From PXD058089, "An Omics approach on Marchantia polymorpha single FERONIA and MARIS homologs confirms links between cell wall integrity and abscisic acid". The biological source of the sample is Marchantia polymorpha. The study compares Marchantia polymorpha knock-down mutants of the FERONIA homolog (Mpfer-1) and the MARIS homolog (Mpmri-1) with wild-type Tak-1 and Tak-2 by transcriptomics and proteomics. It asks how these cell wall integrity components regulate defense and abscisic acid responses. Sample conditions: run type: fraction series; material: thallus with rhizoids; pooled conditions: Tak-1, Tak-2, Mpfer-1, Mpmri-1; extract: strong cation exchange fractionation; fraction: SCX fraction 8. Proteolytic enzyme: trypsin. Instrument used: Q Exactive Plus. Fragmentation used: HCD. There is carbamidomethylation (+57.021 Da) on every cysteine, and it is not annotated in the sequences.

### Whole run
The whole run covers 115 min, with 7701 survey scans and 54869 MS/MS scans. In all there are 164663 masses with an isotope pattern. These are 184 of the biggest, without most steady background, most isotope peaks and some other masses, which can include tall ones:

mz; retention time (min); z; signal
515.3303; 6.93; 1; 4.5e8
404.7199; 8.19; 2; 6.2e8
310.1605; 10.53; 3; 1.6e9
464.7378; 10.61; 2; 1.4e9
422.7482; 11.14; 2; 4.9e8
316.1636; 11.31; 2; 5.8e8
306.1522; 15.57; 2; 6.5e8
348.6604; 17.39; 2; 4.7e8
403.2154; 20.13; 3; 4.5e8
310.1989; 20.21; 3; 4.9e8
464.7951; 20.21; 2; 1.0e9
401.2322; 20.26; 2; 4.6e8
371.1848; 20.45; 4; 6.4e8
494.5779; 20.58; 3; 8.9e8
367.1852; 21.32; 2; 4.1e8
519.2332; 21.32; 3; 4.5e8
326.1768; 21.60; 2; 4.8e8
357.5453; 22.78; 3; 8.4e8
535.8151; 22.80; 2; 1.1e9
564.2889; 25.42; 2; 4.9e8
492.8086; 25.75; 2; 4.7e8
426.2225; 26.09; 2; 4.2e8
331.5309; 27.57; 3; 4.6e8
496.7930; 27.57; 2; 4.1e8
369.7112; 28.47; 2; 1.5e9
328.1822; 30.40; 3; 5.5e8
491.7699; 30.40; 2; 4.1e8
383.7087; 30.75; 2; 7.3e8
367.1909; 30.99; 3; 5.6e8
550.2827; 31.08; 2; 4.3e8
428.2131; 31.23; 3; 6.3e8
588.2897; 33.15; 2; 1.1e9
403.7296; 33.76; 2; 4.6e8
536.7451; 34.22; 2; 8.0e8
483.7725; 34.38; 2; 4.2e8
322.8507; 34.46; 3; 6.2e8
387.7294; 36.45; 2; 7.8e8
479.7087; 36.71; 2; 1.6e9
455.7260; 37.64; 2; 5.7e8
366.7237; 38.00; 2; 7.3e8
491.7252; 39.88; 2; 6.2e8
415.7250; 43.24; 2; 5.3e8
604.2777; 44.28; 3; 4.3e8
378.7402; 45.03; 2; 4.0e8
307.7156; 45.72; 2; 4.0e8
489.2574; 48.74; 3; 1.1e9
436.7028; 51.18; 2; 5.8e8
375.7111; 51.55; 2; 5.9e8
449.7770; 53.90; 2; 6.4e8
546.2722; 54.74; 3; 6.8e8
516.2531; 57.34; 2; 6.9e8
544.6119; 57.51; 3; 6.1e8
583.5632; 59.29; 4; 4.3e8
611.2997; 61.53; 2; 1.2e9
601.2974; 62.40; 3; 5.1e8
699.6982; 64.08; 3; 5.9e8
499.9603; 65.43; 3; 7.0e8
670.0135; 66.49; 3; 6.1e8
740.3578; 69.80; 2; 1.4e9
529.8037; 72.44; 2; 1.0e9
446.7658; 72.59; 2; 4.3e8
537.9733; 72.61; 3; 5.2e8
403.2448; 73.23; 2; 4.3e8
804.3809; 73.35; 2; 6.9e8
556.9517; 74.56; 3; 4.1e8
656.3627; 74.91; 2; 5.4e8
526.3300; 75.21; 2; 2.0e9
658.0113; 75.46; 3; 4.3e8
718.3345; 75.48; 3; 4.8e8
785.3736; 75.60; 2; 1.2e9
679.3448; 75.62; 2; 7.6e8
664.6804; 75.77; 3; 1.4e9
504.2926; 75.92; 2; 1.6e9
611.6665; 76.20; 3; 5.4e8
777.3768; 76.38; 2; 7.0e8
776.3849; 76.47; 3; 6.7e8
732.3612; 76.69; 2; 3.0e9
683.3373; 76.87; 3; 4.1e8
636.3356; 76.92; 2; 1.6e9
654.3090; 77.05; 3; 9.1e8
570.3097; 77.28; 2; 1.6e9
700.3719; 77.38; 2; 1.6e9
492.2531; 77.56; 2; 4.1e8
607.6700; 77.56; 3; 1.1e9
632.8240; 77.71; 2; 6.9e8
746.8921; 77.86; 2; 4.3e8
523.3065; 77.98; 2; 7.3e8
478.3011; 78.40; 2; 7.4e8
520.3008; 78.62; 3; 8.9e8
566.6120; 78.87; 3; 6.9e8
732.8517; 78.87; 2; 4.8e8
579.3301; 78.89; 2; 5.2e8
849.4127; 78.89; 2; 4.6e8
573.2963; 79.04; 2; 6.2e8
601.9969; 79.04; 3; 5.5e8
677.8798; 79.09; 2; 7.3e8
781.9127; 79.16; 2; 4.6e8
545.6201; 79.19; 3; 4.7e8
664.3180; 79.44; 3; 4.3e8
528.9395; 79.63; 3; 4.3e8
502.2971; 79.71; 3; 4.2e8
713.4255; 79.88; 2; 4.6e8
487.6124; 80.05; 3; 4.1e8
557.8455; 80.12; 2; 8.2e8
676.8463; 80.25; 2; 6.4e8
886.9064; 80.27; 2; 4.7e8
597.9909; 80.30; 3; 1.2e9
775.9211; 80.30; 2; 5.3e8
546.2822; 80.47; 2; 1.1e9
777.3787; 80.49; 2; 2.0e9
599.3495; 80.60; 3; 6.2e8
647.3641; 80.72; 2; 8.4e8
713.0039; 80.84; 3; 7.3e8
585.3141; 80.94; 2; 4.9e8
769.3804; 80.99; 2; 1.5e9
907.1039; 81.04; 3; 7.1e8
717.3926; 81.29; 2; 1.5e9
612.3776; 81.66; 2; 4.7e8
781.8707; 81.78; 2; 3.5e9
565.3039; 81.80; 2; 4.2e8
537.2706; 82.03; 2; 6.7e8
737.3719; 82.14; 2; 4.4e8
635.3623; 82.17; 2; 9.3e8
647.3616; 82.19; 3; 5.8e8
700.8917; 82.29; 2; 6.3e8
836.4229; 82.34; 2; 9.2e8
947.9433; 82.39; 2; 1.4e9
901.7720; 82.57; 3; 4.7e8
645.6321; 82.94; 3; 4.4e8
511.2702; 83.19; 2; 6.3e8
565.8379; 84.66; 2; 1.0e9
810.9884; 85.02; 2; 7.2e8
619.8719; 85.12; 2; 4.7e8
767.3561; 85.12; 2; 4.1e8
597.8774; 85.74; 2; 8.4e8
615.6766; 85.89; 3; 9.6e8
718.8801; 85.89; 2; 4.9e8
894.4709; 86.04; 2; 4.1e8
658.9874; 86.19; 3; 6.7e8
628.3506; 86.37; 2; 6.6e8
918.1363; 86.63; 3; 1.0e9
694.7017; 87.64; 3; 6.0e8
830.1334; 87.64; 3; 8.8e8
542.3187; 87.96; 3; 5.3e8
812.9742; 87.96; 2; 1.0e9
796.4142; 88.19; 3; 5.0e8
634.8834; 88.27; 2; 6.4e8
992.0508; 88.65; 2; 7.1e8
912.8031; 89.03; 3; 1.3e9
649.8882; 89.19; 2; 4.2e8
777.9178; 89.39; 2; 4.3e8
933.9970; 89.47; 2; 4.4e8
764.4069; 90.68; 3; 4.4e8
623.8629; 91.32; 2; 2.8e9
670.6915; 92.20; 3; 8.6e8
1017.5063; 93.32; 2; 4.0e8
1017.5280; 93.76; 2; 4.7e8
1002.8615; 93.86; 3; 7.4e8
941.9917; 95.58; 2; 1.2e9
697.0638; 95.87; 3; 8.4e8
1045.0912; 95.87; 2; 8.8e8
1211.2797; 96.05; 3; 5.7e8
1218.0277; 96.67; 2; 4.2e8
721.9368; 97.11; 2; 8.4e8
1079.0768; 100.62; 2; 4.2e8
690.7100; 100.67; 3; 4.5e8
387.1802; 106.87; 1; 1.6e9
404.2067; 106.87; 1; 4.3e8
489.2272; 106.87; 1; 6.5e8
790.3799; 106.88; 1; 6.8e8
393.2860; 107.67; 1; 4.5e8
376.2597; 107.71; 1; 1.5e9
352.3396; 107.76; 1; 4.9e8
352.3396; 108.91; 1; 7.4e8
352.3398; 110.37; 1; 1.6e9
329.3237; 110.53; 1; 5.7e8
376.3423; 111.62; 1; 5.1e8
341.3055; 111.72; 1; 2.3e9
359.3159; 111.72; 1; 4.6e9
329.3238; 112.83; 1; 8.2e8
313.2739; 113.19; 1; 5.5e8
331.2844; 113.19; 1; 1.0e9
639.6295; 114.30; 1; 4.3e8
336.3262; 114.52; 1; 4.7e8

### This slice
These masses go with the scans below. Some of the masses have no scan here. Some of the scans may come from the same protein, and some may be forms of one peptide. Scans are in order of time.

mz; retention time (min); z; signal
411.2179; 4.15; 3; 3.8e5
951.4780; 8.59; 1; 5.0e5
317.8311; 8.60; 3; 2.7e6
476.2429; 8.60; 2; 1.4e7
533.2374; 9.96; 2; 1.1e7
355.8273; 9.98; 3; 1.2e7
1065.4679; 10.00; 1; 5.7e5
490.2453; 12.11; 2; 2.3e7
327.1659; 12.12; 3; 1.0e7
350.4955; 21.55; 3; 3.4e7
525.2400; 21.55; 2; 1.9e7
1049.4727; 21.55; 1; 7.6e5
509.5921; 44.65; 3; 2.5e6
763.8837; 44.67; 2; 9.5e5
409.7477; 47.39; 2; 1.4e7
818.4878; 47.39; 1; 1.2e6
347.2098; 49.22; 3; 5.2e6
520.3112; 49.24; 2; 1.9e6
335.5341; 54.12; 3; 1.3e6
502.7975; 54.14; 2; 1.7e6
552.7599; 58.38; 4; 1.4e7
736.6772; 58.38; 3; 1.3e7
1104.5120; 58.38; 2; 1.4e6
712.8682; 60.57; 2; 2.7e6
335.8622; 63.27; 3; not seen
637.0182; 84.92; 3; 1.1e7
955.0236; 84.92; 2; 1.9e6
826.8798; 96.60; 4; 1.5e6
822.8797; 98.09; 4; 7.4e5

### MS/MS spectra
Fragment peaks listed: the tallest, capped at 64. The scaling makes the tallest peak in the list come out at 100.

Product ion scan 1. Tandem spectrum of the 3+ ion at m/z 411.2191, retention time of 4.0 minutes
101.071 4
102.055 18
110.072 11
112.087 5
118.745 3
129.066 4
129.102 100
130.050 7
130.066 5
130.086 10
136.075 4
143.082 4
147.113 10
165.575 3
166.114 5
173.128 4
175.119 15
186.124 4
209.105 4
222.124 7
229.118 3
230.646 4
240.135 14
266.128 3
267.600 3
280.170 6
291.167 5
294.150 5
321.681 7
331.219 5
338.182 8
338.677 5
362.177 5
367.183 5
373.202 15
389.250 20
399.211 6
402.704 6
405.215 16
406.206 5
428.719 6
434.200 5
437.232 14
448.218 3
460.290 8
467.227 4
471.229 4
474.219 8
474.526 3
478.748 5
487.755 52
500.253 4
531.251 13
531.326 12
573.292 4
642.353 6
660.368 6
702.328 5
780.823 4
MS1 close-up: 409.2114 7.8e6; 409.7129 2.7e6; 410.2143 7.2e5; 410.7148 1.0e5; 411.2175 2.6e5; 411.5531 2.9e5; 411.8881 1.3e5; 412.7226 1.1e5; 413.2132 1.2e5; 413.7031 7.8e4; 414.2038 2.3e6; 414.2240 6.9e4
Possible identities:
- EKTQGEVERR | moderate, 80%
- another sequence or form | very weak, 20%
Protein: Uncharacterized protein (AXG93_1200s1510, A0A176WJS4), if the peptide is right
Fragment assignments:
101.071	Imm-Q
102.055	a1
112.087	Imm-R-NH3
166.114	y2²⁺
175.119	y1
222.124	y3-NH3²⁺
240.135	b2-H2O
280.170	y4²⁺
331.219	y2
373.202	y6²⁺
405.215	p-H2O³⁺
428.719	y7-NH3²⁺
437.232	y7²⁺
478.748	y8-H2O²⁺
487.755	y8²⁺

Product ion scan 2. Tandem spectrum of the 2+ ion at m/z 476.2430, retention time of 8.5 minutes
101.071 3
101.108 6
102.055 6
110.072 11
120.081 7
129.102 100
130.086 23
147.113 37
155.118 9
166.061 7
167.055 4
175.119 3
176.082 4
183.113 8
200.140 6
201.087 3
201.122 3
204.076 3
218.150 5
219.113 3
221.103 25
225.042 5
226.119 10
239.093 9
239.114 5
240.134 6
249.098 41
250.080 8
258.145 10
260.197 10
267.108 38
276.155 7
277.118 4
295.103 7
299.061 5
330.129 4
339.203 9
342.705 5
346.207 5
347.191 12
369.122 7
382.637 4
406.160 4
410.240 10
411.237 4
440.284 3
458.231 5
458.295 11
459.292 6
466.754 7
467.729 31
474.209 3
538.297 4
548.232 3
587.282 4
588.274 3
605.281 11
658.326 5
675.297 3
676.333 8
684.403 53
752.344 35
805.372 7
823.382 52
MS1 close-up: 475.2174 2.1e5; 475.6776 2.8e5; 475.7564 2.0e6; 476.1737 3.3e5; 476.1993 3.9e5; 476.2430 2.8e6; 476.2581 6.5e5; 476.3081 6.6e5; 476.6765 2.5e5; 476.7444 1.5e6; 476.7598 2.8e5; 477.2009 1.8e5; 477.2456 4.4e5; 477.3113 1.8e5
Possible identities:
- KAFEEAEK | very strong, 99%
Protein: a variant or close relative of Uncharacterized protein (AXG93_1200s1510, A0A176WJS4)
Fragment assignments:
101.108	a1
102.055	Imm-E
120.081	Imm-F
129.102	y1-H2O
130.086	y1-NH3
147.113	y1
183.113	b2-NH3
200.140	b2
258.145	y2-H2O
276.155	y2
330.129	EEA internal
347.191	y3
406.160	FEE internal
467.729	p-NH3²⁺
587.282	b5-H2O
605.281	y5
676.333	b6
752.344	y6
805.372	b7
823.382	y7

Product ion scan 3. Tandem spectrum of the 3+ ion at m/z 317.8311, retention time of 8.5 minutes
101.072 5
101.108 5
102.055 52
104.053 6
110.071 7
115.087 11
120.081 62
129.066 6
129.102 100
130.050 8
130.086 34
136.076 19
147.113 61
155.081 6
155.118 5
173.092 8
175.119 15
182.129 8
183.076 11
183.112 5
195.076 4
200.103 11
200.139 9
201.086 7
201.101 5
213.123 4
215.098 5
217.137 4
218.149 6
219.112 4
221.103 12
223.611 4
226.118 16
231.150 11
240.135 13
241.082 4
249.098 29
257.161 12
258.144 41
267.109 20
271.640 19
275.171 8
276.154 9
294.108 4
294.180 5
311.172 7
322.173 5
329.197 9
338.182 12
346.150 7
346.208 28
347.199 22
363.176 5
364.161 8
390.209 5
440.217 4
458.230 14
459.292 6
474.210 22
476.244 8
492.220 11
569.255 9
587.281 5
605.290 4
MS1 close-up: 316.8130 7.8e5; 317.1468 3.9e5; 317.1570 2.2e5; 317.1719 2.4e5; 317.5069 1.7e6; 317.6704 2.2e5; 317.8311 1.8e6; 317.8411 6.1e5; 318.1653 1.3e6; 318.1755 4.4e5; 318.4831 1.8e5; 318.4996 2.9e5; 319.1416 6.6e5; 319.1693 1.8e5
The same neutral mass as scan 2, in a different charge state and at about the same time. Recurring here: that scan's b2, y1 and y2.
Possible identities:
- KAFEEAEK | very strong, 99%
Protein: a variant or close relative of Uncharacterized protein (AXG93_1200s1510, A0A176WJS4)
Fragment assignments:
101.108	a1
102.055	Imm-E
120.081	Imm-F
129.102	y1-H2O
130.086	y1-NH3
147.113	y1
182.129	b2-H2O
183.112	b2-NH3
200.139	b2
258.144	y2-H2O
276.154	y2
329.197	b3-H2O
458.230	y4-H2O
476.244	b4
587.281	b5-H2O
605.290	b5
Likely interfering peptide: EHPQLAQK, charge 3, m/z 317.51; its peaks: b2 267.109, y2 275.171, y3 346.208, b3 364.161, y4 459.292, b4 492.220

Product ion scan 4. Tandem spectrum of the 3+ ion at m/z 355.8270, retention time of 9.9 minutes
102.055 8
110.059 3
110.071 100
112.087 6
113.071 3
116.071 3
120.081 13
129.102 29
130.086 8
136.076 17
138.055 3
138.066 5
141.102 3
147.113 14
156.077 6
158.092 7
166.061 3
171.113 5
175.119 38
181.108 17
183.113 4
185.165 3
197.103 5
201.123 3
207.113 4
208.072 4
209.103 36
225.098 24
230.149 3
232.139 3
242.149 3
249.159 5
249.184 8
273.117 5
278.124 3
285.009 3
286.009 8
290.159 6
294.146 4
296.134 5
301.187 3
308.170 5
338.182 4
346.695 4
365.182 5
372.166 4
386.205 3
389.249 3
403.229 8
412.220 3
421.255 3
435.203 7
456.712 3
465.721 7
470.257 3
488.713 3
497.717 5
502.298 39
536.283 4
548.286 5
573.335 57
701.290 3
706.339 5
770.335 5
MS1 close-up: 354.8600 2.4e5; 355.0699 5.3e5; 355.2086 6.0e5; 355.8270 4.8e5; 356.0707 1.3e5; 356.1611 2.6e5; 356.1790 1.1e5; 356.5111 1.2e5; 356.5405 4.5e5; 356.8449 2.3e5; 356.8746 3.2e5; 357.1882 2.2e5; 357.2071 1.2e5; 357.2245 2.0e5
Possible identities:
- ASHFEEAM[Oxidation]K | very strong, 99%
Protein: a variant or close relative of Uncharacterized protein (AXG93_1200s1510, A0A176WJS4)
Fragment assignments:
102.055	Imm-E
110.071	Imm-H
120.081	Imm-F
129.102	y1-H2O
130.086	y1-NH3
147.113	y1
230.149	y2-CH4SO
278.124	b3-H2O
294.146	y2
296.134	b3
301.187	y3-CH4SO
365.182	y3
372.166	SHF internal
465.721	y8-CH4SO²⁺
488.713	y8-H2O²⁺
497.717	y8²⁺
701.290	b6
706.339	y6-CH4SO
770.335	y6

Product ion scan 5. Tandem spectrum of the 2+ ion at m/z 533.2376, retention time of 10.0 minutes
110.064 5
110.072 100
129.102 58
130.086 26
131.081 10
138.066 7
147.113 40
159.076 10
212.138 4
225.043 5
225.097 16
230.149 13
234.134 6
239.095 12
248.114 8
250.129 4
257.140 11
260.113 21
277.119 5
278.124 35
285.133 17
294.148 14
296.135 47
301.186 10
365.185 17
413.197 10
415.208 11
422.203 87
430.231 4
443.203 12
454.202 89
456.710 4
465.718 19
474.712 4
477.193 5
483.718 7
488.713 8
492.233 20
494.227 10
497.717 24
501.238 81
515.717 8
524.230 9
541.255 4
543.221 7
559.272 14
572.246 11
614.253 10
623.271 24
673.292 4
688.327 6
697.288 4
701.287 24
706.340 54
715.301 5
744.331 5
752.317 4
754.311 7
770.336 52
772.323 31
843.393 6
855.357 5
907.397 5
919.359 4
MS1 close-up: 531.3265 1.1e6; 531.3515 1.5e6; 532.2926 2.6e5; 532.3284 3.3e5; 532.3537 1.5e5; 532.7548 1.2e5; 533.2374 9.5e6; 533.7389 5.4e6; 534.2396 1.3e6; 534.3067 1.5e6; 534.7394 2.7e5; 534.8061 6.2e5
The same neutral mass as scan 4, at another charge and at about the same time. The peaks in common include scan 4's b3, b6, y1, y2, y3, y6 and y8²⁺.
Possible identities:
- ASHFEEAM[Oxidation]K | very strong, 99%
Protein: a variant or close relative of Uncharacterized protein (AXG93_1200s1510, A0A176WJS4)
Fragment assignments:
110.072	Imm-H
129.102	y1-H2O
130.086	y1-NH3
131.081	a2
147.113	y1
159.076	b2
225.097	SH internal
230.149	y2-CH4SO
257.140	HF-CO internal
277.119	y2-NH3
278.124	b3-H2O
285.133	HF internal
294.148	y2
296.135	b3
301.186	y3-CH4SO
365.185	y3
415.208	a4
422.203	y7-CH4SO²⁺
430.231	y4-CH4SO
443.203	b4
454.202	y7²⁺
465.718	y8-CH4SO²⁺
488.713	y8-H2O²⁺
494.227	y4
497.717	y8²⁺
501.238	p-CH4SO²⁺
524.230	p-H2O²⁺
543.221	HFEE internal
559.272	y5-CH4SO
572.246	b5
623.271	y5
673.292	a6
701.287	b6
706.340	y6-CH4SO
744.331	a7
754.311	b7-H2O
770.336	y6
772.323	b7
843.393	y7-CH4SO
855.357	b8-CH4SO
907.397	y7
919.359	b8

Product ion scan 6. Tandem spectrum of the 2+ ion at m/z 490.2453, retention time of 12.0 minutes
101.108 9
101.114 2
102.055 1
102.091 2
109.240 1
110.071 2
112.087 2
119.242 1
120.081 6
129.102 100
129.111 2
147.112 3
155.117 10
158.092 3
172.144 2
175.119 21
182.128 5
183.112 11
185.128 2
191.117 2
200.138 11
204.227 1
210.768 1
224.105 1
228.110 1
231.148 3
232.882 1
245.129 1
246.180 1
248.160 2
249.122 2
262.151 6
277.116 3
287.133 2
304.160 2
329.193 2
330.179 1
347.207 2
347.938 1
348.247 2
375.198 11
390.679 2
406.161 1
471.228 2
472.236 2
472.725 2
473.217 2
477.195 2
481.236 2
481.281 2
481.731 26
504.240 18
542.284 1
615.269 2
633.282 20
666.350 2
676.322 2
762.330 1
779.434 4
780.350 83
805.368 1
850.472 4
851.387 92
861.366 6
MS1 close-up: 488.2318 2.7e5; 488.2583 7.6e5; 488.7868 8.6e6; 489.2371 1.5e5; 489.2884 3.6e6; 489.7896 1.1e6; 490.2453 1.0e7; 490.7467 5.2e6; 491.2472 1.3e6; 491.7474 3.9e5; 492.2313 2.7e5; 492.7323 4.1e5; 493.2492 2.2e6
Possible identities:
- KAFEEAER | very strong, 99%
Protein: Uncharacterized protein (AXG93_1200s1510, A0A176WJS4)
Fragment assignments:
101.108	a1
102.055	Imm-E
112.087	Imm-R-NH3
120.081	Imm-F
158.092	y1-NH3
172.144	a2
175.119	y1
182.128	b2-H2O
183.112	b2-NH3
200.138	b2
249.122	FE-CO internal
277.116	FE internal
287.133	y2-NH3
304.160	y2
329.193	b3-H2O
330.179	b3-NH3
347.207	b3
375.198	y3
390.679	y6²⁺
406.161	FEE internal
477.195	AFEE internal
481.236	p-H2O²⁺
481.731	p-NH3²⁺
504.240	y4
615.269	y5-H2O
633.282	y5
676.322	b6
780.350	y6
805.368	b7
851.387	y7

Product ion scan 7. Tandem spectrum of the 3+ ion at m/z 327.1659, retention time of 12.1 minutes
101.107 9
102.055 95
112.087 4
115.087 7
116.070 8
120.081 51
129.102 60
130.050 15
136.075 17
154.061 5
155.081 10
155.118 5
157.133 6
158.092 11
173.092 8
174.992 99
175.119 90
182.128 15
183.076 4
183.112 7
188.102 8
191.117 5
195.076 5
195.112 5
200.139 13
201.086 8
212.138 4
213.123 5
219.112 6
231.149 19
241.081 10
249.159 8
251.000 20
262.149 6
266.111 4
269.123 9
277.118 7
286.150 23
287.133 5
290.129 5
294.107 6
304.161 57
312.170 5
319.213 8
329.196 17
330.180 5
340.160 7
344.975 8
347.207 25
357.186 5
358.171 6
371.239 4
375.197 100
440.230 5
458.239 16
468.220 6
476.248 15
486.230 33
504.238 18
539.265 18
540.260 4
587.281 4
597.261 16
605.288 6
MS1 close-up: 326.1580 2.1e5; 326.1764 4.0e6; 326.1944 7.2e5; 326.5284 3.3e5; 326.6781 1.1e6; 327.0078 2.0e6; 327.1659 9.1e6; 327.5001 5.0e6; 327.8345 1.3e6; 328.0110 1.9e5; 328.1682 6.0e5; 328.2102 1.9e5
The same neutral mass as scan 6, in a different charge state and at about the same time. Shared peaks include that scan's b2, b3, y1, y2, y3 and y4.
Possible identities:
- KAFEEAER | very strong, 99%
Protein: Uncharacterized protein (AXG93_1200s1510, A0A176WJS4)
Fragment assignments:
101.107	a1
102.055	Imm-E
112.087	Imm-R-NH3
120.081	Imm-F
158.092	y1-NH3
173.092	EA-CO internal
175.119	y1
182.128	b2-H2O
183.076	EA-H2O internal
183.112	b2-NH3
188.102	y3²⁺
191.117	AF-CO internal
200.139	b2
201.086	EA internal
219.112	AF internal
277.118	FE internal
286.150	y2-H2O
287.133	y2-NH3
304.161	y2
319.213	a3
329.196	b3-H2O
330.180	b3-NH3
347.207	b3
357.186	y3-H2O
358.171	y3-NH3
375.197	y3
458.239	b4-H2O
476.248	b4
486.230	y4-H2O
504.238	y4
587.281	b5-H2O
605.288	b5

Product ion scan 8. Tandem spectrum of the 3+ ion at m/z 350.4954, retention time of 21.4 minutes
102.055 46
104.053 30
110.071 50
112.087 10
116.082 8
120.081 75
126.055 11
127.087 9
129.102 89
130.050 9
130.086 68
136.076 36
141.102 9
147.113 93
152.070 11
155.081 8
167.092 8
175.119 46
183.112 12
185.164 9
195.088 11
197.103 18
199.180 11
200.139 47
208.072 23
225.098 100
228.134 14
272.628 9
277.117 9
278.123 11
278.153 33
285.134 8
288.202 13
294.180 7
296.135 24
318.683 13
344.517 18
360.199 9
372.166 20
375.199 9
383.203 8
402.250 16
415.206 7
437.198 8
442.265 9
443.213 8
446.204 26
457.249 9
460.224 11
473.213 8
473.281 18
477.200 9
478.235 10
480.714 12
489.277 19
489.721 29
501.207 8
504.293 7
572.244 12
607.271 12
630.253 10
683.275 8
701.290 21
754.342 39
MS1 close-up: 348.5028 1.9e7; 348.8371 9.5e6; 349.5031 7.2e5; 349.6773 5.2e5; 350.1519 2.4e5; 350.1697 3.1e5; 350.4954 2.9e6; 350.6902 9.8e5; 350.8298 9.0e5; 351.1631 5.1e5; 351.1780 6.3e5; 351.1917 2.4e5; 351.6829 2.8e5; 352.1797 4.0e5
Compared with scan 4, this peptide measures about 15.99 Da lighter. The peaks in common include scan 4's b3, b6 and y1. Shifted by that mass, divided by the ion's charge: scan 4's y2 to 278.153, y6 to 754.342, y8²⁺ to 489.721.
Possible identities:
- ASHFEEAMK | very strong, 99%
Protein: a variant or close relative of Uncharacterized protein (AXG93_1200s1510, A0A176WJS4)
Fragment assignments:
102.055	Imm-E
104.053	Imm-M
110.071	Imm-H
120.081	Imm-F
129.102	y1-H2O
130.086	y1-NH3
147.113	y1
197.103	SH-CO internal
225.098	SH internal
277.117	FE internal
278.123	b3-H2O
278.153	y2
285.134	HF internal
296.135	b3
372.166	SHF internal
437.198	y7-H2O²⁺
446.204	y7²⁺
460.224	y4-H2O
477.200	FEEA internal
478.235	y4
480.714	y8-H2O²⁺
489.721	y8²⁺
501.207	SHFE internal
572.244	b5
607.271	y5
683.275	b6-H2O
701.290	b6
754.342	y6

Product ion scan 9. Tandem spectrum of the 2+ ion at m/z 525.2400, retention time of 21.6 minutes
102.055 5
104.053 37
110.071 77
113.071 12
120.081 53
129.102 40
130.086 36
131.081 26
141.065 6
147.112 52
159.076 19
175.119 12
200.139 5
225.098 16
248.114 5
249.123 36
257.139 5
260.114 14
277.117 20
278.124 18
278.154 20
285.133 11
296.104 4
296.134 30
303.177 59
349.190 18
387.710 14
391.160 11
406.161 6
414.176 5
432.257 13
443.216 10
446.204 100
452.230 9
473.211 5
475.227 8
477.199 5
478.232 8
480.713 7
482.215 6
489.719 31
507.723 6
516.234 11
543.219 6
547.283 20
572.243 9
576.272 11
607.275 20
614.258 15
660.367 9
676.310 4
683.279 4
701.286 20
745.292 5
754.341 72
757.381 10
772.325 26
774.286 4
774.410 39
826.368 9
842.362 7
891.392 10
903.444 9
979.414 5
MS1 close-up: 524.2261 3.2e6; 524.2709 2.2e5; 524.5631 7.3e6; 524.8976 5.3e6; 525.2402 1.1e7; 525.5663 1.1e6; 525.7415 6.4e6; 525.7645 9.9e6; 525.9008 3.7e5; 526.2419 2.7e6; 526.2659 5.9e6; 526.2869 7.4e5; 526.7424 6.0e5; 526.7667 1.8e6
Same neutral mass as scan 8, at another charge and at about the same time. Recurring here: scan 8's b6, y1, y2, y4, y5, y6, y7²⁺ and y8²⁺.
Possible identities:
- ASHFEEAMK | very strong, 99%
Protein: a variant or close relative of Uncharacterized protein (AXG93_1200s1510, A0A176WJS4)
Fragment assignments:
102.055	Imm-E
104.053	Imm-M
110.071	Imm-H
120.081	Imm-F
129.102	y1-H2O
130.086	y1-NH3
131.081	a2
141.065	b2-H2O
147.112	y1
159.076	b2
225.098	SH internal
257.139	HF-CO internal
278.124	b3-H2O
278.154	y2
285.133	HF internal
296.134	b3
349.190	y3
406.161	FEE internal
414.176	HFE internal
446.204	y7²⁺
477.199	FEEA internal
478.232	y4
480.713	y8-H2O²⁺
489.719	y8²⁺
516.234	p-H2O²⁺
543.219	HFEE internal
572.243	b5
607.275	y5
683.279	b6-H2O
701.286	b6
754.341	y6
772.325	b7
891.392	y7
Likely interfering peptide: FENIDKER, charge 2, m/z 525.76; its peaks: y1 175.119, b2 277.117, b3 391.160, y3 432.257, y4 547.283, y5 660.367, y6 774.410

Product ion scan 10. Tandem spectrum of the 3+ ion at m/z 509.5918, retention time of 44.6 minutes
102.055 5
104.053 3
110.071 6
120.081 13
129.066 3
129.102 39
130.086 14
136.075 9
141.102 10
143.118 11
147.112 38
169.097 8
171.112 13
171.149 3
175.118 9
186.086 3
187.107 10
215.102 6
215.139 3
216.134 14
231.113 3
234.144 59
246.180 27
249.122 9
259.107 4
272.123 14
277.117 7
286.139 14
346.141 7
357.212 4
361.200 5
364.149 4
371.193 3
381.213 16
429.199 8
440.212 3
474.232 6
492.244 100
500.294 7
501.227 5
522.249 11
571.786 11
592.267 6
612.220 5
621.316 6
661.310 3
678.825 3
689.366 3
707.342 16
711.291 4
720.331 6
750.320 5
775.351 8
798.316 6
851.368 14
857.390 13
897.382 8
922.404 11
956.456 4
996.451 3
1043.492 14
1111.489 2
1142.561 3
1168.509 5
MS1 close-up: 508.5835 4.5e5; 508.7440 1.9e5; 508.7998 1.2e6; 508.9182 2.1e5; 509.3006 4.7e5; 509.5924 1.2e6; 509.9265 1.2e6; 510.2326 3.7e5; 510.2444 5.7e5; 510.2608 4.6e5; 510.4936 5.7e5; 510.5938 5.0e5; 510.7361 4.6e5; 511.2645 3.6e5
Possible identities:
- LGDVVSVHQCADVK | very strong, 99%
Protein: Uncharacterized protein (AXG93_1200s1510, A0A176WJS4)
Fragment assignments:
110.071	Imm-H
129.102	y1-H2O
130.086	y1-NH3
143.118	a2
147.112	y1
171.112	b2
246.180	y2
272.123	GDV internal
286.139	b3
371.193	GDVV internal
429.199	y7²⁺
522.249	y9²⁺
571.786	y10²⁺
621.316	y11²⁺
678.825	y12²⁺
707.342	y13²⁺
720.331	y6
857.390	y7
956.456	y8
1043.492	y9
1142.561	y10

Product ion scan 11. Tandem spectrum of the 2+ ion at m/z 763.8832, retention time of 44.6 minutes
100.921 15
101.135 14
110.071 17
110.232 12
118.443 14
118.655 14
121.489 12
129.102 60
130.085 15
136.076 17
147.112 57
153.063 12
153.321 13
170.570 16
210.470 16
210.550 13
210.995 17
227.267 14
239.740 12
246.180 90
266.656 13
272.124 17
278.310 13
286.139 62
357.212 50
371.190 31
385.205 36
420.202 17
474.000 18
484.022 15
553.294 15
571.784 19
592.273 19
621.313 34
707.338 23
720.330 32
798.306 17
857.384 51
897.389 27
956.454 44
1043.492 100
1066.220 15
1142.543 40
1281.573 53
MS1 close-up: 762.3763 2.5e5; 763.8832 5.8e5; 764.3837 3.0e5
Same neutral mass as scan 10, at another charge and at about the same time. Shared peaks include scan 10's y6, y7, y8, y9, y10, y10²⁺, y11²⁺ and y13²⁺.
Possible identities:
- LGDVVSVHQCADVK | very strong, 99%
Protein: Uncharacterized protein (AXG93_1200s1510, A0A176WJS4)
Fragment assignments:
110.071	Imm-H
129.102	y1-H2O
130.085	y1-NH3
147.112	y1
246.180	y2
272.124	GDV internal
286.139	b3
357.212	a4
371.190	GDVV internal
385.205	b4
553.294	b6-H2O
571.784	y10²⁺
592.273	y5
621.313	y11²⁺
707.338	y13²⁺
720.330	y6
857.384	y7
956.454	y8
1043.492	y9
1142.543	y10
1281.573	b12

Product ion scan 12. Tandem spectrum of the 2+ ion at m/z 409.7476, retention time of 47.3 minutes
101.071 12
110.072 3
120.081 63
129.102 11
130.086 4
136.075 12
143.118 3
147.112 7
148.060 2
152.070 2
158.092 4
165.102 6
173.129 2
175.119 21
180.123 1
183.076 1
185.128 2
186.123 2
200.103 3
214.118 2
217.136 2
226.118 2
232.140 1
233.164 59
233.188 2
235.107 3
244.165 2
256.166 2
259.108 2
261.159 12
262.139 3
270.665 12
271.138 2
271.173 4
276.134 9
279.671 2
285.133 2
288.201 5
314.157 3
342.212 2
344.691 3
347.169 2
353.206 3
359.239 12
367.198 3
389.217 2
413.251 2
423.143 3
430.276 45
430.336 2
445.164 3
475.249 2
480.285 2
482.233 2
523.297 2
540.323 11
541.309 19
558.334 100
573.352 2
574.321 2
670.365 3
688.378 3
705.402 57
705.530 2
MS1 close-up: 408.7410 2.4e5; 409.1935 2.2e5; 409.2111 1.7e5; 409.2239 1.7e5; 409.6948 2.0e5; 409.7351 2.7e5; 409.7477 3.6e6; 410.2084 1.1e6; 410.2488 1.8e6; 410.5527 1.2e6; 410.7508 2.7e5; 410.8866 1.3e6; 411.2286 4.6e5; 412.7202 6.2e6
Possible identities:
- IFQAALR | very strong, 99%
Protein: a variant or close relative of Uncharacterized protein (AXG93_1200s1510, A0A176WJS4)
Fragment assignments:
101.071	Imm-Q
120.081	Imm-F
158.092	y1-NH3
175.119	y1
185.128	AL internal
200.103	QA internal
233.164	a2
256.166	AAL internal
261.159	b2
271.138	QAA internal
271.173	y2-NH3
276.134	FQ internal
279.671	y5²⁺
288.201	y2
342.212	y3-NH3
344.691	y6-NH3²⁺
347.169	FQA internal
353.206	y6²⁺
359.239	y3
389.217	b3
413.251	y4-NH3
430.276	y4
541.309	y5-NH3
558.334	y5
688.378	y6-NH3
705.402	y6

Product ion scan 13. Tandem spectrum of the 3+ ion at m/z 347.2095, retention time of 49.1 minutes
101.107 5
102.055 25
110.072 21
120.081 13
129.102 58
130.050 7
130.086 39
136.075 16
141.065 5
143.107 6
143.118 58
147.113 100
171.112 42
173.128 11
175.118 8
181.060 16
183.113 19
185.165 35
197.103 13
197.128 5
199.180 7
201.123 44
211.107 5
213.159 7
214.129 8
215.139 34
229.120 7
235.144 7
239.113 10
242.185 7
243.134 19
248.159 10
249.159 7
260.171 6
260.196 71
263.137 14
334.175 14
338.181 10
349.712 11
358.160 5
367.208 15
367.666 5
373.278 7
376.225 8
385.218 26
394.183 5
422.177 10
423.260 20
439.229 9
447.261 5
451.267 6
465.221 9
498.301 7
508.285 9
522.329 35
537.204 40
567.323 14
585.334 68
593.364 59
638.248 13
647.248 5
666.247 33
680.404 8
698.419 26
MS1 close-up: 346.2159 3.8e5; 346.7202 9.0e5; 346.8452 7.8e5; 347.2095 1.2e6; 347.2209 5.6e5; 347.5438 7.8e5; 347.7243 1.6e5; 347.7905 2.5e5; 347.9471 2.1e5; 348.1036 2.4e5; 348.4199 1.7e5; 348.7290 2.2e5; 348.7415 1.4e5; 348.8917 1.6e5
Possible identities:
- LEVISIHTK | very strong, 99%
Protein: a variant or close relative of Uncharacterized protein (AXG93_1200s1510, A0A176WJS4)
Fragment assignments:
101.107	Imm-K
102.055	Imm-E
110.072	Imm-H
129.102	y1-H2O
130.086	y1-NH3
147.113	y1
215.139	a2
243.134	b2
248.159	y2
338.181	SIH internal
349.712	y6²⁺
367.208	y3-H2O
385.218	y3
439.229	SIHT internal
447.261	b8²⁺
451.267	ISIH internal
498.301	y4
567.323	y5-H2O
585.334	y5
680.404	y6-H2O
698.419	y6

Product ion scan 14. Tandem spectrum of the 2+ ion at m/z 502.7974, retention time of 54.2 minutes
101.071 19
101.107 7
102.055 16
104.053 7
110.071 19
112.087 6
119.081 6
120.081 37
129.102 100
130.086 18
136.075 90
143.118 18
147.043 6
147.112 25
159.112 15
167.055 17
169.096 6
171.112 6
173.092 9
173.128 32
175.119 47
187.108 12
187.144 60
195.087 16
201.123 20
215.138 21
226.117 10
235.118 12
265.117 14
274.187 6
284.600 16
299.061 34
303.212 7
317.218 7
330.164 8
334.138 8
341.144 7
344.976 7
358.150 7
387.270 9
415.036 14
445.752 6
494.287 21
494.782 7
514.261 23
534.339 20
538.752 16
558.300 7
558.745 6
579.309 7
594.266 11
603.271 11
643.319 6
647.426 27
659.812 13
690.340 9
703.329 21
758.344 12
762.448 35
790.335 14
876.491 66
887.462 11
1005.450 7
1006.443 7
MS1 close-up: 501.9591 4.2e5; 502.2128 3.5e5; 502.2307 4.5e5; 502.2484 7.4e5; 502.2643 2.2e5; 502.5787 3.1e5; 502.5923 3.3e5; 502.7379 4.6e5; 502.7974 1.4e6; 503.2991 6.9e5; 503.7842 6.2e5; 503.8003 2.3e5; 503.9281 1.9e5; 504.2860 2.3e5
Possible identities:
- KNDLFLVR | very strong, 99%
Protein: a variant or close relative of Uncharacterized protein (AXG93_1200s1510, A0A176WJS4)
Fragment assignments:
101.107	a1
112.087	Imm-R-NH3
120.081	Imm-F
175.119	y1
226.117	b2-NH3
274.187	y2
341.144	b3-NH3
387.270	y3
494.287	p-NH3²⁺
534.339	y4
647.426	y5
762.448	y6
876.491	y7

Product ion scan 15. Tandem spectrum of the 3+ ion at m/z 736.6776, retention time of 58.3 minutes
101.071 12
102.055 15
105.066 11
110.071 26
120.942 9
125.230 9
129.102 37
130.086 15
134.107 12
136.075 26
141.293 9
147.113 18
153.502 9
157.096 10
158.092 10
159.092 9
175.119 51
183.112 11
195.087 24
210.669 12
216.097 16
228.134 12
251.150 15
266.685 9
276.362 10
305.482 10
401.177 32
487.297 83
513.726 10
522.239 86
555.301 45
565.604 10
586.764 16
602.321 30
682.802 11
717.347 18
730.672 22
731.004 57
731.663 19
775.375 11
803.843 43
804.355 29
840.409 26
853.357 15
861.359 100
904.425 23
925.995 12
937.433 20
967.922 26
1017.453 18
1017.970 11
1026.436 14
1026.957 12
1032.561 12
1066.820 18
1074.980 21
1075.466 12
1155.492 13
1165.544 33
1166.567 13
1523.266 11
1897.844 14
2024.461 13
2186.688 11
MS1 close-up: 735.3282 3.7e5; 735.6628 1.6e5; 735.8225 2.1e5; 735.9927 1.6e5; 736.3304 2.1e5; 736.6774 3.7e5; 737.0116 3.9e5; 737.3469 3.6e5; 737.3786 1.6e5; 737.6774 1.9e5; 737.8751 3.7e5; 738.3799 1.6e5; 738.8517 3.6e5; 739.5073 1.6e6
Possible identities:
- REDEERLDEVGYDDVGGVR | very strong, 99%
Protein: Uncharacterized protein (AXG93_1200s1510, A0A176WJS4)
Fragment assignments:
102.055	Imm-E
129.102	VG-CO internal
136.075	Imm-Y
157.096	VG internal
158.092	y1-NH3
175.119	y1
401.177	b3
487.297	y5
513.726	b8-NH3²⁺
522.239	b8²⁺
586.764	b9²⁺
602.321	y6
717.347	y7
730.672	p-H2O³⁺
731.004	p-NH3³⁺
775.375	y14²⁺
803.843	b13²⁺
861.359	b14²⁺
904.425	y16²⁺
937.433	y9
967.922	b17²⁺
1017.453	b18²⁺
1026.436	b8-NH3
1155.492	b9-NH3
1165.544	y11

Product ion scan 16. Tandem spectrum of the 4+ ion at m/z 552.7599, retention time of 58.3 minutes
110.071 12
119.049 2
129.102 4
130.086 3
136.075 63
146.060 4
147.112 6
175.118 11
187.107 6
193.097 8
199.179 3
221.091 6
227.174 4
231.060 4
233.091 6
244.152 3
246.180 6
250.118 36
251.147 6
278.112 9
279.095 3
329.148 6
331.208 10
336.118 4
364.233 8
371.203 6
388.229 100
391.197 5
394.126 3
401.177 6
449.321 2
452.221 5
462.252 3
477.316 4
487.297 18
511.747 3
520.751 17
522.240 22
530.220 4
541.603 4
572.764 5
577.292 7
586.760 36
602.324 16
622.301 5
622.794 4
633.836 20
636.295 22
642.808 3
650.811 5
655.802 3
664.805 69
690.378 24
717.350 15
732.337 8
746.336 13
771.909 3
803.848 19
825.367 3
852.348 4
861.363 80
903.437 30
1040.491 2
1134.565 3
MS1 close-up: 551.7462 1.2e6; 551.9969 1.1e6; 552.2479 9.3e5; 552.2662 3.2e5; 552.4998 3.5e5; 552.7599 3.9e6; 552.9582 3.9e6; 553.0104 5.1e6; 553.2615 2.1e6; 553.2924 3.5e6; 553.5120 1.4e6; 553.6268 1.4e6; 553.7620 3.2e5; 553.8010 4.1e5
Same neutral mass as scan 15, at another charge and at about the same time. Recurring here: that scan's b8²⁺, b9²⁺, b13²⁺, b14²⁺, y1, y5, y6 and y7.
Possible identities:
- REDEERLDEVGYDDVGGVR | very strong, 99%
Protein: Uncharacterized protein (AXG93_1200s1510, A0A176WJS4)
Fragment assignments:
136.075	Imm-Y
175.118	y1
193.097	GY-CO internal
221.091	GY internal
231.060	DD internal
244.152	y5²⁺
279.095	YD internal
331.208	y3
336.118	GYD internal
371.203	y4-NH3
388.229	y4
394.126	YDD internal
401.177	b3
487.297	y5
522.240	b8²⁺
530.220	b4
586.760	b9²⁺
602.324	y6
636.295	b10²⁺
655.802	b11-H2O²⁺
664.805	b11²⁺
717.350	y7
746.336	b12²⁺
803.848	b13²⁺
861.363	b14²⁺
Likely interfering peptide: NYILLHPTQDSEVK, charge 3, m/z 552.96; its peaks: y1 147.112, y2 246.180, b2 278.112, b3 391.197, y4 462.252, y8 903.437, y9 1040.491

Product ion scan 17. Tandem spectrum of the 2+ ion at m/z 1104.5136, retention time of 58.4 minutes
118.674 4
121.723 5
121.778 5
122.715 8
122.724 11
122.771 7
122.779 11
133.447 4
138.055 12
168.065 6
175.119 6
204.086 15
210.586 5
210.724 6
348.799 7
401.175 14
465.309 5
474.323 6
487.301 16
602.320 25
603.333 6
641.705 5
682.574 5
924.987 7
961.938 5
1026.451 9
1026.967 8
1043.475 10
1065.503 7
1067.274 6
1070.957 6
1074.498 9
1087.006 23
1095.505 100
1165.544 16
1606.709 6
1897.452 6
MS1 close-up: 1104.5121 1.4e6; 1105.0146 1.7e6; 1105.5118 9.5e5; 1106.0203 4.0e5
Same neutral mass as scan 15, at another charge and at about the same time. The peaks in common include scan 15's b3, y1, y5, y6 and y11.
Possible identities:
- REDEERLDEVGYDDVGGVR | strong, 90%
Protein: Uncharacterized protein (AXG93_1200s1510, A0A176WJS4)
Fragment assignments:
175.119	y1
401.175	b3
487.301	y5
602.320	y6
961.938	y17²⁺
1026.451	y18²⁺
1043.475	b8
1095.505	p-H2O²⁺
1165.544	y11
1606.709	b13

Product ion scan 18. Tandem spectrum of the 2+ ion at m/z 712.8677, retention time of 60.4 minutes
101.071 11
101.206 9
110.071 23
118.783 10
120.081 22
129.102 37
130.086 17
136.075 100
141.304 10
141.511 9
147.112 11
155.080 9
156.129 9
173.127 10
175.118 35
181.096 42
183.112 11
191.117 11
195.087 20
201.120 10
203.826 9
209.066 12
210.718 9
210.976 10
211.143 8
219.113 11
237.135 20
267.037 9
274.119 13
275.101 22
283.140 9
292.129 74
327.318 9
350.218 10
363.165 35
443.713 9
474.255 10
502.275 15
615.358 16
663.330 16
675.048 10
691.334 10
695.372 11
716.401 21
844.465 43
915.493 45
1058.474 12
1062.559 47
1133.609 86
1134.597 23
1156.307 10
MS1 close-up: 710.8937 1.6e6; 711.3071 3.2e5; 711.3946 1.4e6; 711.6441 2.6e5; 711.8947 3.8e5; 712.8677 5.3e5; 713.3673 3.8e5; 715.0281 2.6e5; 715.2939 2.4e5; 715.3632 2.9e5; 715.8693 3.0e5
Possible identities:
- YQAFAQTLQQAR | very strong, 99%
Protein: a variant or close relative of Uncharacterized protein (AXG93_1200s1510, A0A176WJS4)
Fragment assignments:
101.071	Imm-Q
120.081	Imm-F
136.075	Imm-Y
175.118	y1
191.117	AF-CO internal
219.113	AF internal
274.119	b2-H2O
275.101	b2-NH3
292.129	b2
363.165	b3
502.275	y4
615.358	y5
716.401	y6
844.465	y7
915.493	y8
1062.559	y9
1133.609	y10

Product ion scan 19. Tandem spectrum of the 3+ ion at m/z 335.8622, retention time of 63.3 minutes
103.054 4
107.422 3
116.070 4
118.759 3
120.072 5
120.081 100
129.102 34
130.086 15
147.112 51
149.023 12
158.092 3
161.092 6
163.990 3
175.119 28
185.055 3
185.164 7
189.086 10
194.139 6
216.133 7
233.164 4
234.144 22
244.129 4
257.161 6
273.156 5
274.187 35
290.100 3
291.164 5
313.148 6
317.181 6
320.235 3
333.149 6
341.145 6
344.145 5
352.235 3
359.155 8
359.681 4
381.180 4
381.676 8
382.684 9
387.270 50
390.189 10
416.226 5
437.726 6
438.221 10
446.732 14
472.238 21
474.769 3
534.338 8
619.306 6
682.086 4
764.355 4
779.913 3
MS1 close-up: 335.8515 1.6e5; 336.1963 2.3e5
Against scan 14, this peptide measures about 0.98 Da heavier. Shared peaks include that scan's y1, y2, y3 and y4.
Possible identities:
- KN[Deamidated]DLFLVR | very strong, 99%
Protein: a variant or close relative of Uncharacterized protein (AXG93_1200s1510, A0A176WJS4)
Fragment assignments:
120.081	Imm-F
158.092	y1-NH3
175.119	y1
194.139	y3²⁺
216.133	a2
244.129	b2
257.161	y2-NH3
274.187	y2
341.145	b3-H2O
344.145	N[Deamidated]DL internal
359.155	b3
387.270	y3
472.238	b4
534.338	y4
619.306	b5

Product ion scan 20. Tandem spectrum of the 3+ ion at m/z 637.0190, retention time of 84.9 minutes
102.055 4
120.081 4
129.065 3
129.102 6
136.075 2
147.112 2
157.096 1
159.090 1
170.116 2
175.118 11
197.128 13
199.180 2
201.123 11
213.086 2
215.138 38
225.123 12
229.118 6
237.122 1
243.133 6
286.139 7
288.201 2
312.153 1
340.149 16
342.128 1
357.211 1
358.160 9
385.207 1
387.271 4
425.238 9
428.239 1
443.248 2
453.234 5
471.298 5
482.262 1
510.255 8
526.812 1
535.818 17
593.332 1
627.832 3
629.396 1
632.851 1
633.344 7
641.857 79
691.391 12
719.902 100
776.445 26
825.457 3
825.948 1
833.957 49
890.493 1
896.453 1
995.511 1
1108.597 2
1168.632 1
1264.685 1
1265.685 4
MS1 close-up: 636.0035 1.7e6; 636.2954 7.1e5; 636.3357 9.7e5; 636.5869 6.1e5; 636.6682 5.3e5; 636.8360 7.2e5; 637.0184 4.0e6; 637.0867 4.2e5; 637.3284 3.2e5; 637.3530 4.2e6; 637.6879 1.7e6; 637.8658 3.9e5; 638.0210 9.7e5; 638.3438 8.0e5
Possible identities:
- EIDIGVPDEVGRLEVIR | very strong, 99%
Protein: a variant or close relative of Uncharacterized protein (AXG93_1200s1510, A0A176WJS4)
Fragment assignments:
102.055	a1
129.102	GV-CO internal
157.096	GV internal
175.118	y1
197.128	VP internal
201.123	ID-CO internal
213.086	PD internal
215.138	a2
225.123	b2-H2O
229.118	ID internal
243.133	b2
286.139	DIG internal
288.201	y2
312.153	VPD internal
340.149	b3-H2O
342.128	PDE internal
358.160	b3
385.207	DIGV internal
387.271	y3
453.234	b4-H2O
471.298	y8²⁺
510.255	b5-H2O
526.812	y9-H2O²⁺
535.818	y9²⁺
593.332	y10²⁺
629.396	y5
632.851	y11-H2O²⁺
633.344	y11-NH3²⁺
641.857	y11²⁺
691.391	y12²⁺
719.902	y13²⁺
776.445	y14²⁺
833.957	y15²⁺
890.493	y16²⁺
1168.632	y10-NH3
1265.685	y11-NH3

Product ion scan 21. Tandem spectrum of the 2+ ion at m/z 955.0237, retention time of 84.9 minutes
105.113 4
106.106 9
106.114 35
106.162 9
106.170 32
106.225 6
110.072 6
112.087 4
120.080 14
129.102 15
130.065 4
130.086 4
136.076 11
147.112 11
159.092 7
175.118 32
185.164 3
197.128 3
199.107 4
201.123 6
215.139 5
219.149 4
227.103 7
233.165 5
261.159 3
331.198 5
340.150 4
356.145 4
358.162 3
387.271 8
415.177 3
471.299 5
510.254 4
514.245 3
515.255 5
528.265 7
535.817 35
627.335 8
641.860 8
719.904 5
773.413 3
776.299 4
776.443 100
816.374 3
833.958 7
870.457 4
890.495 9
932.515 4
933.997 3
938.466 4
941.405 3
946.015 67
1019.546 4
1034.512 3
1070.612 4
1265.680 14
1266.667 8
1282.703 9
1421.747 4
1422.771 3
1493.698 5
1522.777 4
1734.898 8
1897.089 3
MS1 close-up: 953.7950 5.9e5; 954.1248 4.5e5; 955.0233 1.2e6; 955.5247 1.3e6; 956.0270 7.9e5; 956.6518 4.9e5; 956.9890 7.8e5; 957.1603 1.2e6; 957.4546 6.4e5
The same neutral mass as scan 20, at another charge and at about the same time. Shared peaks include that scan's y3, y8²⁺, y9²⁺, y11²⁺, y13²⁺, y14²⁺, y15²⁺ and y16²⁺.
Possible identities:
- EIDIGVPDEVGRLEVIR | very strong, 99%
Protein: a variant or close relative of Uncharacterized protein (AXG93_1200s1510, A0A176WJS4)
Fragment assignments:
112.087	Imm-R-NH3
175.118	y1
197.128	VP internal
215.139	a2
340.150	b3-H2O
358.162	b3
387.271	y3
471.299	y8²⁺
510.254	b5-H2O
528.265	b5
535.817	y9²⁺
627.335	b6
641.860	y11²⁺
719.904	y13²⁺
776.443	y14²⁺
833.958	y15²⁺
890.495	y16²⁺
946.015	p-H2O²⁺
1070.612	y9
1265.680	y11-NH3
1282.703	y11
1421.747	y13-NH3
1522.777	b14
1734.898	b16

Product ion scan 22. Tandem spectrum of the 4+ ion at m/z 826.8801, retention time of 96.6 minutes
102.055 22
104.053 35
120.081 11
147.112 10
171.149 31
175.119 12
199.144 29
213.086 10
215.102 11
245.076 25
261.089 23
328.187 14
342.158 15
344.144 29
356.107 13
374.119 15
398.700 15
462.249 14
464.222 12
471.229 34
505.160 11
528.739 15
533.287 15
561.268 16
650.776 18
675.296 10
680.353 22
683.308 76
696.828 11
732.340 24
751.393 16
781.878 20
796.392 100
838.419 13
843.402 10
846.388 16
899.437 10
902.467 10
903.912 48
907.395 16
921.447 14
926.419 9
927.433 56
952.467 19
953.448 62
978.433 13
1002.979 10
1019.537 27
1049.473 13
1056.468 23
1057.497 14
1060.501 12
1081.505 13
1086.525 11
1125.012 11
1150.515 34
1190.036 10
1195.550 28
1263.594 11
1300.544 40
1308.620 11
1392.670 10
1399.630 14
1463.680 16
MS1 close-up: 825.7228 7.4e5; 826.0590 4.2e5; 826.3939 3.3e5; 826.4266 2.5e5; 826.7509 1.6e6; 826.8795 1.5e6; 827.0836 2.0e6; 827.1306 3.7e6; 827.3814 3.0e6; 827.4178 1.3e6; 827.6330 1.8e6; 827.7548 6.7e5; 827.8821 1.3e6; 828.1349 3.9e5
Possible identities:
- RAENPDLMEEDVVDEVAEITAAHFEEAM[Oxidation]K | very strong, 99%
Protein: a variant or close relative of Uncharacterized protein (AXG93_1200s1510, A0A176WJS4)
Fragment assignments:
102.055	Imm-E
104.053	Imm-M
120.081	Imm-F
147.112	y1
171.149	VV-CO internal
199.144	VV internal
213.086	PD internal
215.102	DV internal
245.076	ED internal
261.089	ME internal
342.158	b6²⁺
344.144	EDV internal
356.107	EED-H2O internal
374.119	EED internal
398.700	b7²⁺
464.222	b8²⁺
471.229	b4
505.160	MEED internal
528.739	b9²⁺
650.776	b11²⁺
683.308	b6
696.828	y12²⁺
732.340	y13²⁺
781.878	y14²⁺
796.392	b7
843.402	y7-CH4SO
899.437	a8
903.912	y16²⁺
907.395	y7
921.447	y17-CH4SO²⁺
927.433	b8
953.448	y17²⁺
978.433	y8
1002.979	y18²⁺
1049.473	y9
1056.468	b9
1060.501	y19²⁺
1086.525	y10-CH4SO
1125.012	y20²⁺
1150.515	y10
1263.594	y11
1300.544	b11
1463.680	y13

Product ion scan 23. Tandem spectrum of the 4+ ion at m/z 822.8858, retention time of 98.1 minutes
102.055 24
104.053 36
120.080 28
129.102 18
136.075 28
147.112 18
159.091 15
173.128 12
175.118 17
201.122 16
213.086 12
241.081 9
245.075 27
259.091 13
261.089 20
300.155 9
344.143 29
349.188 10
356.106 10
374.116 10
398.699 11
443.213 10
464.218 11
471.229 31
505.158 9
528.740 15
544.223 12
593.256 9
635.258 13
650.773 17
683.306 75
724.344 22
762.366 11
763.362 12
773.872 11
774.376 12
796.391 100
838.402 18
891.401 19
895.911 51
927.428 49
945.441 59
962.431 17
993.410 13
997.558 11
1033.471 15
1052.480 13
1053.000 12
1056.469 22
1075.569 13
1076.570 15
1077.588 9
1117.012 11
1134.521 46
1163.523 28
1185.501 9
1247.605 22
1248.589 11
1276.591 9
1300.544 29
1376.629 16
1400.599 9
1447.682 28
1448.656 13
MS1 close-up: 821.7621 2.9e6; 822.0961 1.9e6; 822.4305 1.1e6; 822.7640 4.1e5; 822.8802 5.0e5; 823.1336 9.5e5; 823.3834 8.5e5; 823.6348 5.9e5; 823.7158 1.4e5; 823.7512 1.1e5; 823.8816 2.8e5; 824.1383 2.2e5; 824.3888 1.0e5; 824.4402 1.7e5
Compared with scan 22, the neutral mass is about 15.98 Da lighter. The peaks in common include scan 22's b7²⁺, b8, b8²⁺, b9, b9²⁺, b11, b11²⁺ and y1. Shifted by that mass, divided by the ion's charge: that scan's y7 to 891.401, y10 to 1134.521, y11 to 1247.605, y13 to 1447.682, y13²⁺ to 724.344.
Possible identities:
- RAENPDLMEEDVVDEVAEITAAHFEEAMK | strong, 90%
Protein: a variant or close relative of Uncharacterized protein (AXG93_1200s1510, A0A176WJS4)
Fragment assignments:
102.055	Imm-E
104.053	Imm-M
120.080	Imm-F
129.102	y1-H2O
147.112	y1
213.086	PD internal
241.081	EE-H2O internal
245.075	ED internal
259.091	EE internal
261.089	ME internal
300.155	EVA internal
344.143	EDV internal
349.188	y3
356.106	EED-H2O internal
374.116	EED internal
398.699	b7²⁺
443.213	EDVV internal
464.218	b8²⁺
471.229	b4
505.158	MEED internal
528.740	b9²⁺
593.256	b10²⁺
650.773	b11²⁺
683.306	b6
724.344	y13²⁺
773.872	y14²⁺
774.376	y14²⁺ isotope
796.391	b7
838.402	y15²⁺
891.401	y7
895.911	y16²⁺
927.428	b8
945.441	y17²⁺
962.431	y8
1033.471	y9
1052.480	y19²⁺
1056.469	b9
1117.012	y20²⁺
1134.521	y10
1185.501	b10
1247.605	y11
1300.544	b11
1376.629	y12
1447.682	y13

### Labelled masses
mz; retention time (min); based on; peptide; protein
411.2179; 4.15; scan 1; EKTQGEVERR (uncertain); Uncharacterized protein (A0A176WJS4), if the peptide is right
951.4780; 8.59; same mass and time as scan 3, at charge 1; KAFEEAEK; a variant or close relative of Uncharacterized protein (A0A176WJS4)
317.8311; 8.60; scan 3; KAFEEAEK; a variant or close relative of Uncharacterized protein (A0A176WJS4)
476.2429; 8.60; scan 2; KAFEEAEK; a variant or close relative of Uncharacterized protein (A0A176WJS4)
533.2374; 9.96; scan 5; ASHFEEAM[Oxidation]K; a variant or close relative of Uncharacterized protein (A0A176WJS4)
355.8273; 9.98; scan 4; ASHFEEAM[Oxidation]K; a variant or close relative of Uncharacterized protein (A0A176WJS4)
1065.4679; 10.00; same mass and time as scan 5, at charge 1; ASHFEEAM[Oxidation]K; a variant or close relative of Uncharacterized protein (A0A176WJS4)
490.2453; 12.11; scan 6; KAFEEAER; Uncharacterized protein (A0A176WJS4)
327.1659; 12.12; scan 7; KAFEEAER; Uncharacterized protein (A0A176WJS4)
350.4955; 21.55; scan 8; ASHFEEAMK; a variant or close relative of Uncharacterized protein (A0A176WJS4)
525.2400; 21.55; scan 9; ASHFEEAMK; a variant or close relative of Uncharacterized protein (A0A176WJS4)
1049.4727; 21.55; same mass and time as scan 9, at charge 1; ASHFEEAMK; a variant or close relative of Uncharacterized protein (A0A176WJS4)
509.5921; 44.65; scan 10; LGDVVSVHQCADVK; Uncharacterized protein (A0A176WJS4)
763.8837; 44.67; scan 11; LGDVVSVHQCADVK; Uncharacterized protein (A0A176WJS4)
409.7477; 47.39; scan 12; IFQAALR; a variant or close relative of Uncharacterized protein (A0A176WJS4)
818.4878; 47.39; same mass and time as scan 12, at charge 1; IFQAALR; a variant or close relative of Uncharacterized protein (A0A176WJS4)
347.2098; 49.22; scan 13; LEVISIHTK; a variant or close relative of Uncharacterized protein (A0A176WJS4)
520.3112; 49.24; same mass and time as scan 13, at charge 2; LEVISIHTK; a variant or close relative of Uncharacterized protein (A0A176WJS4)
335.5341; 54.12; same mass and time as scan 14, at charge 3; KNDLFLVR; a variant or close relative of Uncharacterized protein (A0A176WJS4)
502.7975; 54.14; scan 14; KNDLFLVR; a variant or close relative of Uncharacterized protein (A0A176WJS4)
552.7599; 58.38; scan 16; REDEERLDEVGYDDVGGVR; Uncharacterized protein (A0A176WJS4)
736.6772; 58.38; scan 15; REDEERLDEVGYDDVGGVR; Uncharacterized protein (A0A176WJS4)
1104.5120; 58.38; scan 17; REDEERLDEVGYDDVGGVR; Uncharacterized protein (A0A176WJS4)
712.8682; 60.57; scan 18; YQAFAQTLQQAR; a variant or close relative of Uncharacterized protein (A0A176WJS4)
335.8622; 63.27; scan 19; KN[Deamidated]DLFLVR; a variant or close relative of Uncharacterized protein (A0A176WJS4)
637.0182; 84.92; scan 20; EIDIGVPDEVGRLEVIR; a variant or close relative of Uncharacterized protein (A0A176WJS4)
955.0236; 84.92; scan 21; EIDIGVPDEVGRLEVIR; a variant or close relative of Uncharacterized protein (A0A176WJS4)
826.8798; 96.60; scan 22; RAENPDLMEEDVVDEVAEITAAHFEEAM[Oxidation]K; a variant or close relative of Uncharacterized protein (A0A176WJS4)
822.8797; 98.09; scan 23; RAENPDLMEEDVVDEVAEITAAHFEEAMK; a variant or close relative of Uncharacterized protein (A0A176WJS4)

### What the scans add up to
- Scans 2, 3, 4, 5, 6, 7, 8, 9, 10, 11, 12, 13, 14, 15, 16, 17, 18, 19, 20, 21, 22 and 23: 11 peptides of Uncharacterized protein (AXG93_1200s1510, A0A176WJS4) or of its close relatives. Scan 1 may belong here too.